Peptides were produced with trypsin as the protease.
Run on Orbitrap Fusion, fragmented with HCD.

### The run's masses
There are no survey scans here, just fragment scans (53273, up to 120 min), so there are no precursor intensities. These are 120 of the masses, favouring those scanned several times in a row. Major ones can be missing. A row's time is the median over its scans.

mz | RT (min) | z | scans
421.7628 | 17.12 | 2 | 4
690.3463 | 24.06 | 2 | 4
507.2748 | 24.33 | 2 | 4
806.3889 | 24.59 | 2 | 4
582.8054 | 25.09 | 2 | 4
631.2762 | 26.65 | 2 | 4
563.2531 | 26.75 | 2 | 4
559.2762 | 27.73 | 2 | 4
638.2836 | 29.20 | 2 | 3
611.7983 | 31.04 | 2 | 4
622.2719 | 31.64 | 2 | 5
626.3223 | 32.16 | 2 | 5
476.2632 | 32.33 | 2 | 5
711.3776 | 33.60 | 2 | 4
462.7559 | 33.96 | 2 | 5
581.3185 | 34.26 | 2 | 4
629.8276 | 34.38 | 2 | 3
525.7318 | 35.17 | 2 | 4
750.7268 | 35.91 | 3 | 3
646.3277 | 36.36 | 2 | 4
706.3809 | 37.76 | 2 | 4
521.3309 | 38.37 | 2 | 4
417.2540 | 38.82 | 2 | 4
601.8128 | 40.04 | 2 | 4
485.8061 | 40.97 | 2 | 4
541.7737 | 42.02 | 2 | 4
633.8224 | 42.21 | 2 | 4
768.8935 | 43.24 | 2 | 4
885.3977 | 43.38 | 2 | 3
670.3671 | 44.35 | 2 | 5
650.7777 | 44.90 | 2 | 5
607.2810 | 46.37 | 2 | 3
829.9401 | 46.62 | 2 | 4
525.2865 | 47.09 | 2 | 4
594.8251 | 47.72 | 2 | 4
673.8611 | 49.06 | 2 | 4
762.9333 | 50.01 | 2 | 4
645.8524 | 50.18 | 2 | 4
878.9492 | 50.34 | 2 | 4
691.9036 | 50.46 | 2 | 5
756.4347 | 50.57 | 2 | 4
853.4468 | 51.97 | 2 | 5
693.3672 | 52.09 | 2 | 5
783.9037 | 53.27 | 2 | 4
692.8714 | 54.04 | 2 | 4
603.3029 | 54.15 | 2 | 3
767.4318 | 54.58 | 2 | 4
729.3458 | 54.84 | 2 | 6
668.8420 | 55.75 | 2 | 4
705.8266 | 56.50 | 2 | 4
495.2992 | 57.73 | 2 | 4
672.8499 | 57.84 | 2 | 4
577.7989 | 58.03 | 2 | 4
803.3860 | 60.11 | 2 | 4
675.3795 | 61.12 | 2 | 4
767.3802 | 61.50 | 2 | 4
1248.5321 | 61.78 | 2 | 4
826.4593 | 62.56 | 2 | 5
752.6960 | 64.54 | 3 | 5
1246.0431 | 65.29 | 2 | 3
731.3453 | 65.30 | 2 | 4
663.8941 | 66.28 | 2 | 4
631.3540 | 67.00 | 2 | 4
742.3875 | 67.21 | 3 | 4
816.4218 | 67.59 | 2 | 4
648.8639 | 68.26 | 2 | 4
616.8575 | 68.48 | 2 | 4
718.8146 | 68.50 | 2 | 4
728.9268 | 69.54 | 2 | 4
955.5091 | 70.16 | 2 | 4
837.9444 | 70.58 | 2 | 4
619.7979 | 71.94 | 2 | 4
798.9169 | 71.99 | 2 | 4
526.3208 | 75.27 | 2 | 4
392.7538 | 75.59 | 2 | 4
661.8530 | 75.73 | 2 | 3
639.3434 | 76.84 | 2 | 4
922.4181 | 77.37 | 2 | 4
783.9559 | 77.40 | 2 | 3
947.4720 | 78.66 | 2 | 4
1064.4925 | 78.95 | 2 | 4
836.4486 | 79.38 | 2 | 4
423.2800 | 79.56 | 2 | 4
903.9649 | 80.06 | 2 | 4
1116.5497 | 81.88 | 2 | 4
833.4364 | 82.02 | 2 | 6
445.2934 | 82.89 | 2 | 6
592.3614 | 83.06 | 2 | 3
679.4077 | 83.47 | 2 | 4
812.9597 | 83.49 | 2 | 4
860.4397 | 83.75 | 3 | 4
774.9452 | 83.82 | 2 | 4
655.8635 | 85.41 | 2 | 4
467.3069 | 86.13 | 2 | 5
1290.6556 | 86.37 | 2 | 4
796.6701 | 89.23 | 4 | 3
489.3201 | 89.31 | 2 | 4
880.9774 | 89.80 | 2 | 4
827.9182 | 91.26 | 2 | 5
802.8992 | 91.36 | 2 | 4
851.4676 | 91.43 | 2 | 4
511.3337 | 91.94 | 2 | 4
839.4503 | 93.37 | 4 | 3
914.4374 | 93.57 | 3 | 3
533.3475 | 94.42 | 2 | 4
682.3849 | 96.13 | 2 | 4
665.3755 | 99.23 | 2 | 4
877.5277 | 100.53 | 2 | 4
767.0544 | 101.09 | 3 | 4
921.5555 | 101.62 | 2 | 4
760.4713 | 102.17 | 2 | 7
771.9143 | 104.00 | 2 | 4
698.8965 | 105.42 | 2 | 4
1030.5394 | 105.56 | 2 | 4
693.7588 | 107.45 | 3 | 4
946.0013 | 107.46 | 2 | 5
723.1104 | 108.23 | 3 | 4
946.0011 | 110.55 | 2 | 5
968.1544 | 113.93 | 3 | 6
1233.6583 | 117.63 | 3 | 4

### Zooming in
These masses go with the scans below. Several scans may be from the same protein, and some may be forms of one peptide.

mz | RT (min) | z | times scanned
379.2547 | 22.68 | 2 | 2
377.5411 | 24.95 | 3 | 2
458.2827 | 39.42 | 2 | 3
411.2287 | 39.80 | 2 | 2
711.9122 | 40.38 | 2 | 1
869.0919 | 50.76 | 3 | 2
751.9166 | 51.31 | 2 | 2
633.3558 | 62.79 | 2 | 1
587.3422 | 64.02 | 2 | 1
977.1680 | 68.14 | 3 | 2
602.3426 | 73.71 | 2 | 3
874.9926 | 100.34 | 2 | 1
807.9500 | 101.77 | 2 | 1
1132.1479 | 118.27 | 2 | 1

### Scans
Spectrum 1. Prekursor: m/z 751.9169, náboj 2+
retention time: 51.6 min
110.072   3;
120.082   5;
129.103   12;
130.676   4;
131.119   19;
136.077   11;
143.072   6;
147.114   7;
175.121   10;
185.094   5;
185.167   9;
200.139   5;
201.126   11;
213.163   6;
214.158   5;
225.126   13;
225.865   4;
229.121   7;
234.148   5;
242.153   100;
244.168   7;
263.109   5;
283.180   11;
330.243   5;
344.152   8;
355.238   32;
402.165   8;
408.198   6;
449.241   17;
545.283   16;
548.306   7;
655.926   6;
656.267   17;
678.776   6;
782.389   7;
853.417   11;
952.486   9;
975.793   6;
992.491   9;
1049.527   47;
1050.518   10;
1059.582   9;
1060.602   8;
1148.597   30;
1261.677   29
Shortlist: {"LQIVGDDLTVTNSK": "99%"}
Assigned peaks:
  147.11 y1
  234.15 y2
  449.24 y4
  548.31 y5
  992.49 y9
  1049.53 y10
  1148.60 y11
  1261.68 y12
  242.15 b2
  355.24 b3
  129.10 y1-H2O
  225.13 b2-NH3
  214.16 a2
  185.17 int IV-CO
  201.13 int TV
  213.16 int IV
  229.12 int DL
  344.15 int DDL

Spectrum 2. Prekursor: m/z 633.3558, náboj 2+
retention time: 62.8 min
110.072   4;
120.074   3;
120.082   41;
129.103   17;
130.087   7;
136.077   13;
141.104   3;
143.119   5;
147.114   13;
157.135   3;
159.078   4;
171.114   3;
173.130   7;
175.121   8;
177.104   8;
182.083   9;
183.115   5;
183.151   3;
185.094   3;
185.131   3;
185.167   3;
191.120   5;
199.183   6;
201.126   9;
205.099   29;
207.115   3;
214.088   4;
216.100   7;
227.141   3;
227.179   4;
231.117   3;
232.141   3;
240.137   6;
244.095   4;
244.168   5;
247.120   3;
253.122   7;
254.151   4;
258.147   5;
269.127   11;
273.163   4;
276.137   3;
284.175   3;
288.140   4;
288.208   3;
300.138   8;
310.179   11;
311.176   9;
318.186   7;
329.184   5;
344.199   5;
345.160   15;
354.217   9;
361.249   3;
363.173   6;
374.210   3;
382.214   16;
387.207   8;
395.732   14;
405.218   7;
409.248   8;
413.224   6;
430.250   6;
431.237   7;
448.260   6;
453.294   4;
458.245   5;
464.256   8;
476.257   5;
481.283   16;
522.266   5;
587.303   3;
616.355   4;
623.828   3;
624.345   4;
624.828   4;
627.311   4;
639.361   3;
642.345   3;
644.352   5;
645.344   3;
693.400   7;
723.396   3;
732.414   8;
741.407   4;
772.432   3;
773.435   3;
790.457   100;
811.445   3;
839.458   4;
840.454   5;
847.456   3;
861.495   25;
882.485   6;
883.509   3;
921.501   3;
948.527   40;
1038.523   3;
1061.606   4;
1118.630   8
Shortlist: {"FGLSAPGNLVYK": "99%"}
Assigned peaks:
  147.11 y1
  310.18 y2
  409.25 y3
  693.40 y6
  790.46 y7
  395.73 y7(2+)
  861.50 y8
  948.53 y9
  1061.61 y10
  1118.63 y11
  205.10 b2
  318.19 b3
  405.22 b4
  476.26 b5
  129.10 y1-H2O
  130.09 y1-NH3
  773.44 y7-NH3
  387.21 b4-H2O
  458.25 b5-H2O
  839.46 b9-H2O
  177.10 a2
  448.26 a5
  624.35 precursor-H2O(2+)
  143.12 int GL-CO
  159.08 int SA
  171.11 int GL
  173.13 int LS-CO
  183.12 int LS-H2O
  201.13 int LS
  240.14 int GLS-H2O
  258.15 int GLS
  269.13 int PGN
  329.18 int GLSA
  382.21 int PGNL
  481.28 int PGNLV
  644.35 int PGNLVY
  120.08 immonium F
  136.08 immonium Y

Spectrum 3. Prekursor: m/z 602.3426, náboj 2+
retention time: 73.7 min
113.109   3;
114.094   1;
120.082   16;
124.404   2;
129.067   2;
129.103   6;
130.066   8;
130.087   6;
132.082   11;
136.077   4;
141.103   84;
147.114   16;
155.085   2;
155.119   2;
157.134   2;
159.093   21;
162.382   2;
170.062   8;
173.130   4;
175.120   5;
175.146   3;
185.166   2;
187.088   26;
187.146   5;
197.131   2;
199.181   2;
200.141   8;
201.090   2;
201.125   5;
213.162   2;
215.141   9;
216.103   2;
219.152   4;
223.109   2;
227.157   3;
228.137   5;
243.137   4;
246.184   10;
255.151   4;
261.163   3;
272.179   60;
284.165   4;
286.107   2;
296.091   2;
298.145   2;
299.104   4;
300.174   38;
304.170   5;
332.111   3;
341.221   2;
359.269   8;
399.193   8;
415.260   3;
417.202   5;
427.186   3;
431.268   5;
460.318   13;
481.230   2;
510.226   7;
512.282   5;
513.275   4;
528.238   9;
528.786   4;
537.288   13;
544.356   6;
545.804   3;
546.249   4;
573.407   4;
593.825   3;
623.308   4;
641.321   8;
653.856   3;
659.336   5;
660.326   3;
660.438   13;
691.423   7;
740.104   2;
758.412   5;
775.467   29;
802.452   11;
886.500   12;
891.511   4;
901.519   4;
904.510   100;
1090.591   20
Shortlist: {"LWEDSLTLVK": "99%"}
Assigned peaks:
  147.11 y1
  246.18 y2
  359.27 y3
  460.32 y4
  573.41 y5
  660.44 y6
  775.47 y7
  904.51 y8
  1090.59 y9
  545.80 y9(2+)
  300.17 b2
  129.10 y1-H2O
  130.09 y1-NH3
  886.50 y8-H2O
  537.29 y9-NH3(2+)
  272.18 a2
  593.83 precursor-NH3(2+)
  173.13 int SL-CO
  185.17 int LV-CO
  187.15 int LT-CO
  197.13 int LT-H2O
  201.13 int SL
  213.16 int LV
  215.14 int LT
  332.11 int EDS
  415.26 int SLTL
  417.20 int DSLT
  159.09 immonium W

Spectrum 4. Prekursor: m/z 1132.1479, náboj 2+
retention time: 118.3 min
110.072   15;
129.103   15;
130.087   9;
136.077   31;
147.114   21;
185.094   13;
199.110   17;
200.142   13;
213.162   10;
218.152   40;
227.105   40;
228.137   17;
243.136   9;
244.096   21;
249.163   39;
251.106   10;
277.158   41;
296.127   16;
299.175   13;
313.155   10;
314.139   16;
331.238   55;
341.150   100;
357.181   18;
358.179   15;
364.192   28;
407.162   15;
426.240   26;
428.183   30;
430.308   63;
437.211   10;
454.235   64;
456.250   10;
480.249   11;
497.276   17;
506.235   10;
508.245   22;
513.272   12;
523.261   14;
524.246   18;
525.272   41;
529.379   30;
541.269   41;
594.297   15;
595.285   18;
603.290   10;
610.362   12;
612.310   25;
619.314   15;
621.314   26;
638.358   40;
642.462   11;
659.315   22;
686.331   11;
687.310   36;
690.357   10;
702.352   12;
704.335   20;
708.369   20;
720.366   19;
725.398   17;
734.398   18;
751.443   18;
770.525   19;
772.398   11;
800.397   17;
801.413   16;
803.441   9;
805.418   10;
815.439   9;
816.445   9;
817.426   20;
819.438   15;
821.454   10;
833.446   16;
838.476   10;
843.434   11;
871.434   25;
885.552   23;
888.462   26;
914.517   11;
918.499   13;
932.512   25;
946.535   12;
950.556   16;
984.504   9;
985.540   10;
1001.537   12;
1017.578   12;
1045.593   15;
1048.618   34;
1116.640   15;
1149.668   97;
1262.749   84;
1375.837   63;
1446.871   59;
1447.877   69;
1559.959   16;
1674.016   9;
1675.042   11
Shortlist: {"IYSPENLALLTYDQLVVLAK": "99%"}
Assigned peaks:
  147.11 y1
  218.15 y2
  331.24 y3
  430.31 y4
  529.38 y5
  642.46 y6
  770.53 y7
  885.55 y8
  1048.62 y9
  1149.67 y10
  1262.75 y11
  1375.84 y12
  1446.87 y13
  1559.96 y14
  1674.02 y15
  950.56 y17(2+)
  277.16 b2
  364.19 b3
  704.34 b6
  817.43 b7
  888.46 b8
  1001.54 b9
  129.10 y1-H2O
  130.09 y1-NH3
  200.14 y2-H2O
  687.31 b6-NH3
  800.40 b7-NH3
  871.43 b8-NH3
  249.16 a2
  185.09 int SP
  199.11 int PE-CO
  213.16 int LV
  227.11 int PE
  228.14 int NL
  244.10 int EN
  251.11 int YS
  296.13 int SPE-H2O
  299.18 int NLA
  314.14 int SPE
  341.15 int PEN
  357.18 int ENL
  407.16 int YDQ
  428.18 int SPEN
  454.24 int PENL
  456.25 int DQLV
  525.27 int PENLA
  638.36 int PENLAL
  136.08 immonium Y
  1447.88 y13 iso1

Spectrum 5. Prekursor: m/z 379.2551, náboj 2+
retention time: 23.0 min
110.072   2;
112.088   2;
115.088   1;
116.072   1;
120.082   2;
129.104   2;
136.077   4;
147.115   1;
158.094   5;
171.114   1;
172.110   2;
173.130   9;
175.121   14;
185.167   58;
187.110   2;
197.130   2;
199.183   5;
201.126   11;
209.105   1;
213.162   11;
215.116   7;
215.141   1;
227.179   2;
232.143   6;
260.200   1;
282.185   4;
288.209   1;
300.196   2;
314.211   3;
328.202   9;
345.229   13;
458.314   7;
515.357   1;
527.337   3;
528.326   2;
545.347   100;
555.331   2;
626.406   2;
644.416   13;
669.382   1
Shortlist: {"LVSLIGR": "99%"}
Assigned peaks:
  175.12 y1
  232.14 y2
  345.23 y3
  458.31 y4
  545.35 y5
  644.42 y6
  213.16 b2
  300.20 b3
  158.09 y1-NH3
  215.12 y2-NH3
  328.20 y3-NH3
  527.34 y5-H2O
  528.33 y5-NH3
  626.41 y6-H2O
  282.19 b3-H2O
  185.17 a2
  171.11 int IG
  173.13 int SL-CO
  187.11 int VS
  199.18 int LI-CO
  201.13 int SL
  227.18 int LI
  314.21 int SLI
  112.09 immonium R-NH3

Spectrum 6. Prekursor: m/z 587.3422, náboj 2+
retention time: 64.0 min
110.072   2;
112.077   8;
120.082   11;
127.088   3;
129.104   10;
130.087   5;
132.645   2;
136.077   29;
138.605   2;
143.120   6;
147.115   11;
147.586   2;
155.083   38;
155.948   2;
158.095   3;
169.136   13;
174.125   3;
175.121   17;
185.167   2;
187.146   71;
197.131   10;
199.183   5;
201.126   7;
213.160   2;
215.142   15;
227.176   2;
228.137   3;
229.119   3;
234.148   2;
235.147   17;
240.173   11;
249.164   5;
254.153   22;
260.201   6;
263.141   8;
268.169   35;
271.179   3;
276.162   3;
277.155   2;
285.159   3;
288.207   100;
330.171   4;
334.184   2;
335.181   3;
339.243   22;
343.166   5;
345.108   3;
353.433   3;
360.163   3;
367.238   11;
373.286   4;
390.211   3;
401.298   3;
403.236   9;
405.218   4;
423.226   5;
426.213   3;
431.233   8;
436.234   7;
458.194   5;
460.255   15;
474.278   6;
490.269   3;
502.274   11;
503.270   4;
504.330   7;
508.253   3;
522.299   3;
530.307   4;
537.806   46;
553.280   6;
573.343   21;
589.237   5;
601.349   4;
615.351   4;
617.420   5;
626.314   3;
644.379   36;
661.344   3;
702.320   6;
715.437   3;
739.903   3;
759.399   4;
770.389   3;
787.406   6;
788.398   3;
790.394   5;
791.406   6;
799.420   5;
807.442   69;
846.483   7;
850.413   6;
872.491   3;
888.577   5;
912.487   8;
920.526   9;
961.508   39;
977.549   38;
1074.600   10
Shortlist: {"VPGIYAIGDIR": "99%"}
Assigned peaks:
  175.12 y1
  288.21 y2
  403.24 y3
  460.26 y4
  573.34 y5
  644.38 y6
  807.44 y7
  920.53 y8
  977.55 y9
  1074.60 y10
  537.81 y10(2+)
  197.13 b2
  254.15 b3
  367.24 b4
  530.31 b5
  601.35 b6
  158.10 y1-NH3
  271.18 y2-NH3
  169.14 a2
  339.24 a4
  127.09 int PG-CO
  155.08 int PG
  201.13 int DI-CO
  229.12 int DI
  249.16 int IY-CO
  268.17 int PGI
  277.16 int IY
  405.22 int GIYA
  431.23 int PGIY
  502.27 int PGIYA
  136.08 immonium Y

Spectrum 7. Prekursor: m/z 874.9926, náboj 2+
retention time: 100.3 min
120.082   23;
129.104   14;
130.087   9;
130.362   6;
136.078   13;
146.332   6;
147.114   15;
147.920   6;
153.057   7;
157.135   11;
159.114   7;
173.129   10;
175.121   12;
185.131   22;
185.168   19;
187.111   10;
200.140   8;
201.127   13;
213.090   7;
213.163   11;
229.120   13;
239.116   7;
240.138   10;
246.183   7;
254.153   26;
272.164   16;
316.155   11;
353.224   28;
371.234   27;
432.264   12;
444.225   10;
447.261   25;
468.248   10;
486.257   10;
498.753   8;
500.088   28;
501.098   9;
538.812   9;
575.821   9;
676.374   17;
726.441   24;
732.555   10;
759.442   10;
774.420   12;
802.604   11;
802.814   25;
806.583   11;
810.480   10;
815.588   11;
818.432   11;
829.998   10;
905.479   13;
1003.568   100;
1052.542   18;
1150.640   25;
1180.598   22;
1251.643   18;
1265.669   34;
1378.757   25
Shortlist: {"IASVIDFPFGAAITQAK": "99%"}
Assigned peaks:
  147.11 y1
  447.26 y4
  759.44 y8
  1003.57 y10
  1150.64 y11
  575.82 y11(2+)
  1265.67 y12
  1378.76 y13
  185.13 b2
  272.16 b3
  371.23 b4
  129.10 y1-H2O
  130.09 y1-NH3
  200.14 y2-H2O
  201.13 y2-NH3
  774.42 y15-NH3(2+)
  254.15 b3-H2O
  353.22 b4-H2O
  157.14 a2
  159.11 int SV-CO
  185.17 int VI-CO
  187.11 int SV
  213.16 int VI
  229.12 int ID
  120.08 immonium F

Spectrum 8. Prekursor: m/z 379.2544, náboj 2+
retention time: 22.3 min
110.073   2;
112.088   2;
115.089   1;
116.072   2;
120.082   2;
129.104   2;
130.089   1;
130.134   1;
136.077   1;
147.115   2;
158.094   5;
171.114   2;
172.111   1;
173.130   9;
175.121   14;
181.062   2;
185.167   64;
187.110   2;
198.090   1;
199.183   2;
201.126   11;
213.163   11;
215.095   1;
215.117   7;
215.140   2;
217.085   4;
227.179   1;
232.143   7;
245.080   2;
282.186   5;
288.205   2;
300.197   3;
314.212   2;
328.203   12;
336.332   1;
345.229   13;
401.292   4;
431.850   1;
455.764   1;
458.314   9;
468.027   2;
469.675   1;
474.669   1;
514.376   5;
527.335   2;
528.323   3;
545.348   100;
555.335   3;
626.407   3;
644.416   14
The same precursor as scan 5. Recurring here: that scan's b2, b3, y1, y2, y3, y4, y5 and y6.
Shortlist: {"LVSLIGR": "99%"}
Assigned peaks:
  175.12 y1
  232.14 y2
  345.23 y3
  458.31 y4
  545.35 y5
  644.42 y6
  213.16 b2
  300.20 b3
  158.09 y1-NH3
  215.12 y2-NH3
  328.20 y3-NH3
  527.34 y5-H2O
  528.32 y5-NH3
  626.41 y6-H2O
  282.19 b3-H2O
  185.17 a2
  171.11 int IG
  173.13 int SL-CO
  187.11 int VS
  199.18 int LI-CO
  201.13 int SL
  227.18 int LI
  314.21 int SLI
  112.09 immonium R-NH3

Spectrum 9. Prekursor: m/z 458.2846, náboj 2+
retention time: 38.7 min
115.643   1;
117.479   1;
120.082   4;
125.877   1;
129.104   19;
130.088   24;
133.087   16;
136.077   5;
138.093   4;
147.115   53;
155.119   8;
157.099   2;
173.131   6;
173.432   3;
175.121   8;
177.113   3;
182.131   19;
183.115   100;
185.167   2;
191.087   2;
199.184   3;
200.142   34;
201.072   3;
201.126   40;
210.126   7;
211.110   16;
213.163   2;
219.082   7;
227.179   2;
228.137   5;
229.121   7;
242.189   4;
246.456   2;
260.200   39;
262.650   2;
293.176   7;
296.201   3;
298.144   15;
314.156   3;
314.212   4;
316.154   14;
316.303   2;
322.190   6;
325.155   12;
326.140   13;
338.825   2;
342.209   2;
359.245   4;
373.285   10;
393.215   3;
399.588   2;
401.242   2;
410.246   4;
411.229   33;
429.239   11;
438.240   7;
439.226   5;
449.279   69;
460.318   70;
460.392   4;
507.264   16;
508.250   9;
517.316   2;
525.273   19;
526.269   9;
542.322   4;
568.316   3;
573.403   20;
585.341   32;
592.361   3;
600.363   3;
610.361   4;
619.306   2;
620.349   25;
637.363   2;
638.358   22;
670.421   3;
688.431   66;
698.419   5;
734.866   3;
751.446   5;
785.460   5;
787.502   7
Shortlist: {"QVDISLIK": "99%"}
Assigned peaks:
  147.12 y1
  260.20 y2
  373.29 y3
  460.32 y4
  573.40 y5
  688.43 y6
  787.50 y7
  228.14 b2
  129.10 y1-H2O
  130.09 y1-NH3
  242.19 y2-H2O
  670.42 y6-H2O
  210.13 b2-H2O
  211.11 b2-NH3
  325.16 b3-H2O
  326.14 b3-NH3
  438.24 b4-H2O
  439.23 b4-NH3
  525.27 b5-H2O
  638.36 b6-H2O
  751.45 b7-H2O
  200.14 a2
  449.28 precursor-H2O(2+)
  173.13 int IS-CO
  183.12 int IS-H2O
  199.18 int LI-CO
  201.13 int IS
  227.18 int LI
  229.12 int DI
  296.20 int ISL-H2O
  298.14 int DIS-H2O
  314.21 int ISL
  316.15 int DIS
  429.24 int DISL

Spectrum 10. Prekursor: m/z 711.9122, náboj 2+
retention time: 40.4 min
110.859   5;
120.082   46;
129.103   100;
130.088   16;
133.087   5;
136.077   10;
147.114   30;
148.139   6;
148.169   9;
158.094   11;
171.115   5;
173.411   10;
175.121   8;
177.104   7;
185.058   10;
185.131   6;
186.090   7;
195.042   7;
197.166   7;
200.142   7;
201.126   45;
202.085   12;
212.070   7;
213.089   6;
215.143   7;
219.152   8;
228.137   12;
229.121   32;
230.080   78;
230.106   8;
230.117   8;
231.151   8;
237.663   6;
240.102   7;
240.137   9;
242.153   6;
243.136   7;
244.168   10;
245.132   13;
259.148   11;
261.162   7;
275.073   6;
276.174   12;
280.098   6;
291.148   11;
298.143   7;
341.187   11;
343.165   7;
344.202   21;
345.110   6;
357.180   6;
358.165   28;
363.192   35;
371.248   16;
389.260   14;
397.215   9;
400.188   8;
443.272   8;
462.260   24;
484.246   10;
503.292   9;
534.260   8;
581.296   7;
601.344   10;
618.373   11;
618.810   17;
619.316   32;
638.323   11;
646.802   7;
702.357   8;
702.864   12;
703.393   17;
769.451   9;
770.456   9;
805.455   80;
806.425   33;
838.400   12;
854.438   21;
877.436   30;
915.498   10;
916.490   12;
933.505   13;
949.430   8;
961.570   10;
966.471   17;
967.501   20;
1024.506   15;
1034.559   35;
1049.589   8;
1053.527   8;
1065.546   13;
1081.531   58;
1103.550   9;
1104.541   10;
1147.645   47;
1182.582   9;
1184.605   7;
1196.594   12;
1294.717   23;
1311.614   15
Shortlist: {"KFLTQPFVVSEK": "99%"}
Assigned peaks:
  147.11 y1
  363.19 y3
  462.26 y4
  805.46 y7
  933.51 y8
  1034.56 y9
  1294.72 y11
  276.17 b2
  389.26 b3
  618.37 b5
  961.57 b8
  129.10 y1-H2O
  130.09 y1-NH3
  915.50 y8-H2O
  916.49 y8-NH3
  259.15 b2-NH3
  371.25 b3-H2O
  601.34 b5-NH3
  703.39 precursor-NH3(2+)
  344.20 int PFV
  443.27 int PFVV
  120.08 immonium F

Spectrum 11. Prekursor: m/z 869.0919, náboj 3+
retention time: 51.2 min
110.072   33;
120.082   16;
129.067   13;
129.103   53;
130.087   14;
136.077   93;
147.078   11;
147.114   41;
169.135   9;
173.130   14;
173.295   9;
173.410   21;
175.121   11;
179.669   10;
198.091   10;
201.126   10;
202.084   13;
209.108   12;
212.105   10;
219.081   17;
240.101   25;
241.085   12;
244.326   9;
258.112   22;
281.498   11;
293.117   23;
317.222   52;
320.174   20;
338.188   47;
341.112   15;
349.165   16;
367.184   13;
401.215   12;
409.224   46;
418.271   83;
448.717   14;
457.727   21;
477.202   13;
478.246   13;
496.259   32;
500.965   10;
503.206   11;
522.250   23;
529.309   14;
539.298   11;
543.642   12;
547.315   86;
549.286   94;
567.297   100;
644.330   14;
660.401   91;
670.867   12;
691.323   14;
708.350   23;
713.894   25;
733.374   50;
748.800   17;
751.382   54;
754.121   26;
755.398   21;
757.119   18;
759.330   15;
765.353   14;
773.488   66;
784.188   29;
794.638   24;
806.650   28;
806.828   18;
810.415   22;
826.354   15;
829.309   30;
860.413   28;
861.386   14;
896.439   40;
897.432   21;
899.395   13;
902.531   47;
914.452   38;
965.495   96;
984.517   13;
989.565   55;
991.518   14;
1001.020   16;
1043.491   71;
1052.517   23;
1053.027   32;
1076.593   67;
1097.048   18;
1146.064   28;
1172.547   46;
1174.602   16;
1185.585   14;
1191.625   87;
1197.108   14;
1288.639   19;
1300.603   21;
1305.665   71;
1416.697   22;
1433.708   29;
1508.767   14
Shortlist: {"SIHASAPSYEEQNDSSEILETGIK": "99%"}
Assigned peaks:
  147.11 y1
  317.22 y3
  418.27 y4
  547.32 y5
  660.40 y6
  773.49 y7
  902.53 y8
  989.57 y9
  1076.59 y10
  1191.63 y11
  1305.67 y12
  201.13 b2
  338.19 b3
  409.22 b4
  496.26 b5
  567.30 b6
  751.38 b8
  914.45 b9
  457.73 b9(2+)
  1043.49 b10
  522.25 b10(2+)
  1172.55 b11
  1300.60 b12
  129.10 y1-H2O
  130.09 y1-NH3
  529.31 y5-H2O
  1174.60 y11-NH3
  1288.64 y12-NH3
  644.33 y12-H2O(2+)
  1416.70 y13-NH3
  320.17 b3-H2O
  478.25 b5-H2O
  549.29 b6-H2O
  733.37 b8-H2O
  896.44 b9-H2O
  448.72 b9-H2O(2+)
  173.13 a2
  539.30 a6
  209.11 int HA
  240.10 int EQ-H2O
  258.11 int EQ
  293.12 int YE
  477.20 int PSYE
  110.07 immonium H
  136.08 immonium Y

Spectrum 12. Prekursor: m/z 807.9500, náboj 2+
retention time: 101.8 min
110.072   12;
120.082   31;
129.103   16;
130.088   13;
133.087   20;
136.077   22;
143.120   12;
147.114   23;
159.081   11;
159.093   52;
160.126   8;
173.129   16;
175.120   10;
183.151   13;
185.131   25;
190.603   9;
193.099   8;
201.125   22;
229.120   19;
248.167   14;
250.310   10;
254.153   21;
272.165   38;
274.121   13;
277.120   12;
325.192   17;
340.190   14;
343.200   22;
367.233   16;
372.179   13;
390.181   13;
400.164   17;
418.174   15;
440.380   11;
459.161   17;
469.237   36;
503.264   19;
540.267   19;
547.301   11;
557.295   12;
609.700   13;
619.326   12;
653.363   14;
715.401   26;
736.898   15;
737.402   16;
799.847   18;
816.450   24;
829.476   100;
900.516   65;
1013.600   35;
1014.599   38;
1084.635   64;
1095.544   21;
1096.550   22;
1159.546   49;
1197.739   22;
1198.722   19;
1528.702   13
Shortlist: {"GSSWLALAPIEEITK": "99%"}
Assigned peaks:
  147.11 y1
  248.17 y2
  619.33 y5
  829.48 y7
  900.52 y8
  1013.60 y9
  1084.64 y10
  418.17 b4
  129.10 y1-H2O
  130.09 y1-NH3
  715.40 y6-NH3
  400.16 b4-H2O
  390.18 a4
  340.19 int PIE
  372.18 int IEE
  469.24 int PIEE
  159.09 immonium W
  1014.60 y9 iso1

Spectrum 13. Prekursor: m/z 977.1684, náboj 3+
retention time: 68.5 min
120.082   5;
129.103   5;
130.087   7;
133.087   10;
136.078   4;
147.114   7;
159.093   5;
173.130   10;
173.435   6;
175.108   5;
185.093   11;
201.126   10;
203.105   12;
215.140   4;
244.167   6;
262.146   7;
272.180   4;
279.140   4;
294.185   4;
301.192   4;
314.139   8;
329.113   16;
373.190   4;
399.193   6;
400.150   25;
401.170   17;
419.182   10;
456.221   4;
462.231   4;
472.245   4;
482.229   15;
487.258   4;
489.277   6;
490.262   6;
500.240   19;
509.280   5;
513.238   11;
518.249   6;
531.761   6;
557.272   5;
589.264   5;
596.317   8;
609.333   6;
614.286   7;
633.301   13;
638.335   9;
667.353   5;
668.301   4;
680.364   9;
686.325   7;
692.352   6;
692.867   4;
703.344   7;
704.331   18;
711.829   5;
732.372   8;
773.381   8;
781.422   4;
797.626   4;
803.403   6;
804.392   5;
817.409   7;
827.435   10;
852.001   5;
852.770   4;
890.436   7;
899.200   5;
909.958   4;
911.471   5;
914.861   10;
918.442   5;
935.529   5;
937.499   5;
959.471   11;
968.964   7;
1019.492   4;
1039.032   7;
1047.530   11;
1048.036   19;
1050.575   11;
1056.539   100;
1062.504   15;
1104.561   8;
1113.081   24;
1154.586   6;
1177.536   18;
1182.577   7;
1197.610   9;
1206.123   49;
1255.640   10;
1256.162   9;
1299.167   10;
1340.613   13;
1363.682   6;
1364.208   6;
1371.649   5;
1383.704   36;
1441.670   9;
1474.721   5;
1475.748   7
Shortlist: {"TTESVWIPTARPDALIN[Deamidated]GSNHASSQFK picked at isotope +1": "90%"}
Assigned peaks:
  147.11 y1
  294.19 y2
  509.28 y4
  596.32 y5
  667.35 y6
  804.39 y7
  918.44 y8
  1062.50 y10
  531.76 y10(2+)
  1177.54 y11
  589.26 y11(2+)
  1474.72 y14
  1056.54 y20(2+)
  1113.08 y21(2+)
  1206.12 y22(2+)
  1255.64 y23(2+)
  1299.17 y24(2+)
  1363.68 y25(2+)
  203.11 b2
  419.18 b4
  518.25 b5
  704.33 b6
  817.41 b7
  129.10 y1-H2O
  130.09 y1-NH3
  1047.53 y20-H2O(2+)
  1048.04 y20-NH3(2+)
  1104.56 y21-NH3(2+)
  1197.61 y22-NH3(2+)
  185.09 b2-H2O
  314.14 b3-H2O
  401.17 b4-H2O
  500.24 b5-H2O
  686.33 b6-H2O
  175.11 a2
  373.19 int SVW
  638.34 int PTARPD
  120.08 immonium F
  159.09 immonium W

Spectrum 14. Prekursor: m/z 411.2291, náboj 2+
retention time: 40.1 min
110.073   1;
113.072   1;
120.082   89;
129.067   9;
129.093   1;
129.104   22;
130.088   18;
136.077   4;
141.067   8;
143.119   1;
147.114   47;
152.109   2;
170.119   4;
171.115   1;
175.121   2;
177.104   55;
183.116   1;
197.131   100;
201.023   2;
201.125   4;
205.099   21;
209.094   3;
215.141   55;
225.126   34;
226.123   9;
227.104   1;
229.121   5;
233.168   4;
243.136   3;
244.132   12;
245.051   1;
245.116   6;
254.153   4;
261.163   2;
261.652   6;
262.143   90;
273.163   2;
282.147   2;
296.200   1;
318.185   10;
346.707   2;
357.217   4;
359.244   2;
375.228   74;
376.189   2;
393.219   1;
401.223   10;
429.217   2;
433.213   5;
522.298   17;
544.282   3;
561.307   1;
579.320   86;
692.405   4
Shortlist: {"ELGFLDK": "99%"}
Assigned peaks:
  147.11 y1
  262.14 y2
  375.23 y3
  522.30 y4
  261.65 y4(2+)
  579.32 y5
  692.41 y6
  346.71 y6(2+)
  243.14 b2
  129.10 y1-H2O
  130.09 y1-NH3
  244.13 y2-H2O
  245.12 y2-NH3
  357.22 y3-H2O
  561.31 y5-H2O
  225.13 b2-H2O
  282.15 b3-H2O
  429.22 b4-H2O
  215.14 a2
  143.12 int LG-CO
  171.12 int LG
  177.10 int GF-CO
  201.13 int LD-CO
  205.10 int GF
  229.12 int LD
  233.17 int FL-CO
  261.16 int FL
  318.19 int LGF
  376.19 int FLD
  433.21 int GFLD
  120.08 immonium F

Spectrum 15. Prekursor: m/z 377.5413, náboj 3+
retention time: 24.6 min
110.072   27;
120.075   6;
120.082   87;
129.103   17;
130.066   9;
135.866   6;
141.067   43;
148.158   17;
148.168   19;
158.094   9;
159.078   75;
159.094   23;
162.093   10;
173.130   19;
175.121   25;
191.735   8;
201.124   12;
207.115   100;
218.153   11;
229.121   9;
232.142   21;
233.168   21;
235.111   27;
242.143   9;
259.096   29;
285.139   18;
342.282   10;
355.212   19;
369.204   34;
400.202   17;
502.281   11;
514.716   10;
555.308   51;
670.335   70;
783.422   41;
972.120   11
Shortlist: {"ISFLDSVHGR": "99%"}
Assigned peaks:
  175.12 y1
  232.14 y2
  369.20 y3
  555.31 y5
  670.34 y6
  783.42 y7
  201.12 b2
  158.09 y1-NH3
  173.13 a2
  207.12 int SF-CO
  229.12 int LD
  235.11 int SF
  110.07 immonium H
  120.08 immonium F

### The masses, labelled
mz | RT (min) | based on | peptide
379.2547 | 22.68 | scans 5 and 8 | LVSLIGR
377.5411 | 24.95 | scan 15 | ISFLDSVHGR
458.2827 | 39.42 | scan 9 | QVDISLIK
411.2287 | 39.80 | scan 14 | ELGFLDK
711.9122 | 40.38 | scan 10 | KFLTQPFVVSEK
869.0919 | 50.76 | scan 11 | SIHASAPSYEEQNDSSEILETGIK
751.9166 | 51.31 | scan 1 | LQIVGDDLTVTNSK
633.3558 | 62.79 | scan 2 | FGLSAPGNLVYK
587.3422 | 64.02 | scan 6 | VPGIYAIGDIR
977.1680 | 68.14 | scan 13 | TTESVWIPTARPDALIN[Deamidated]GSNHASSQFK picked at isotope +1
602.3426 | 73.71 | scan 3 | LWEDSLTLVK
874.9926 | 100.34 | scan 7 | IASVIDFPFGAAITQAK
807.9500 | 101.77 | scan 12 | GSSWLALAPIEEITK
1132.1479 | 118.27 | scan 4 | IYSPENLALLTYDQLVVLAK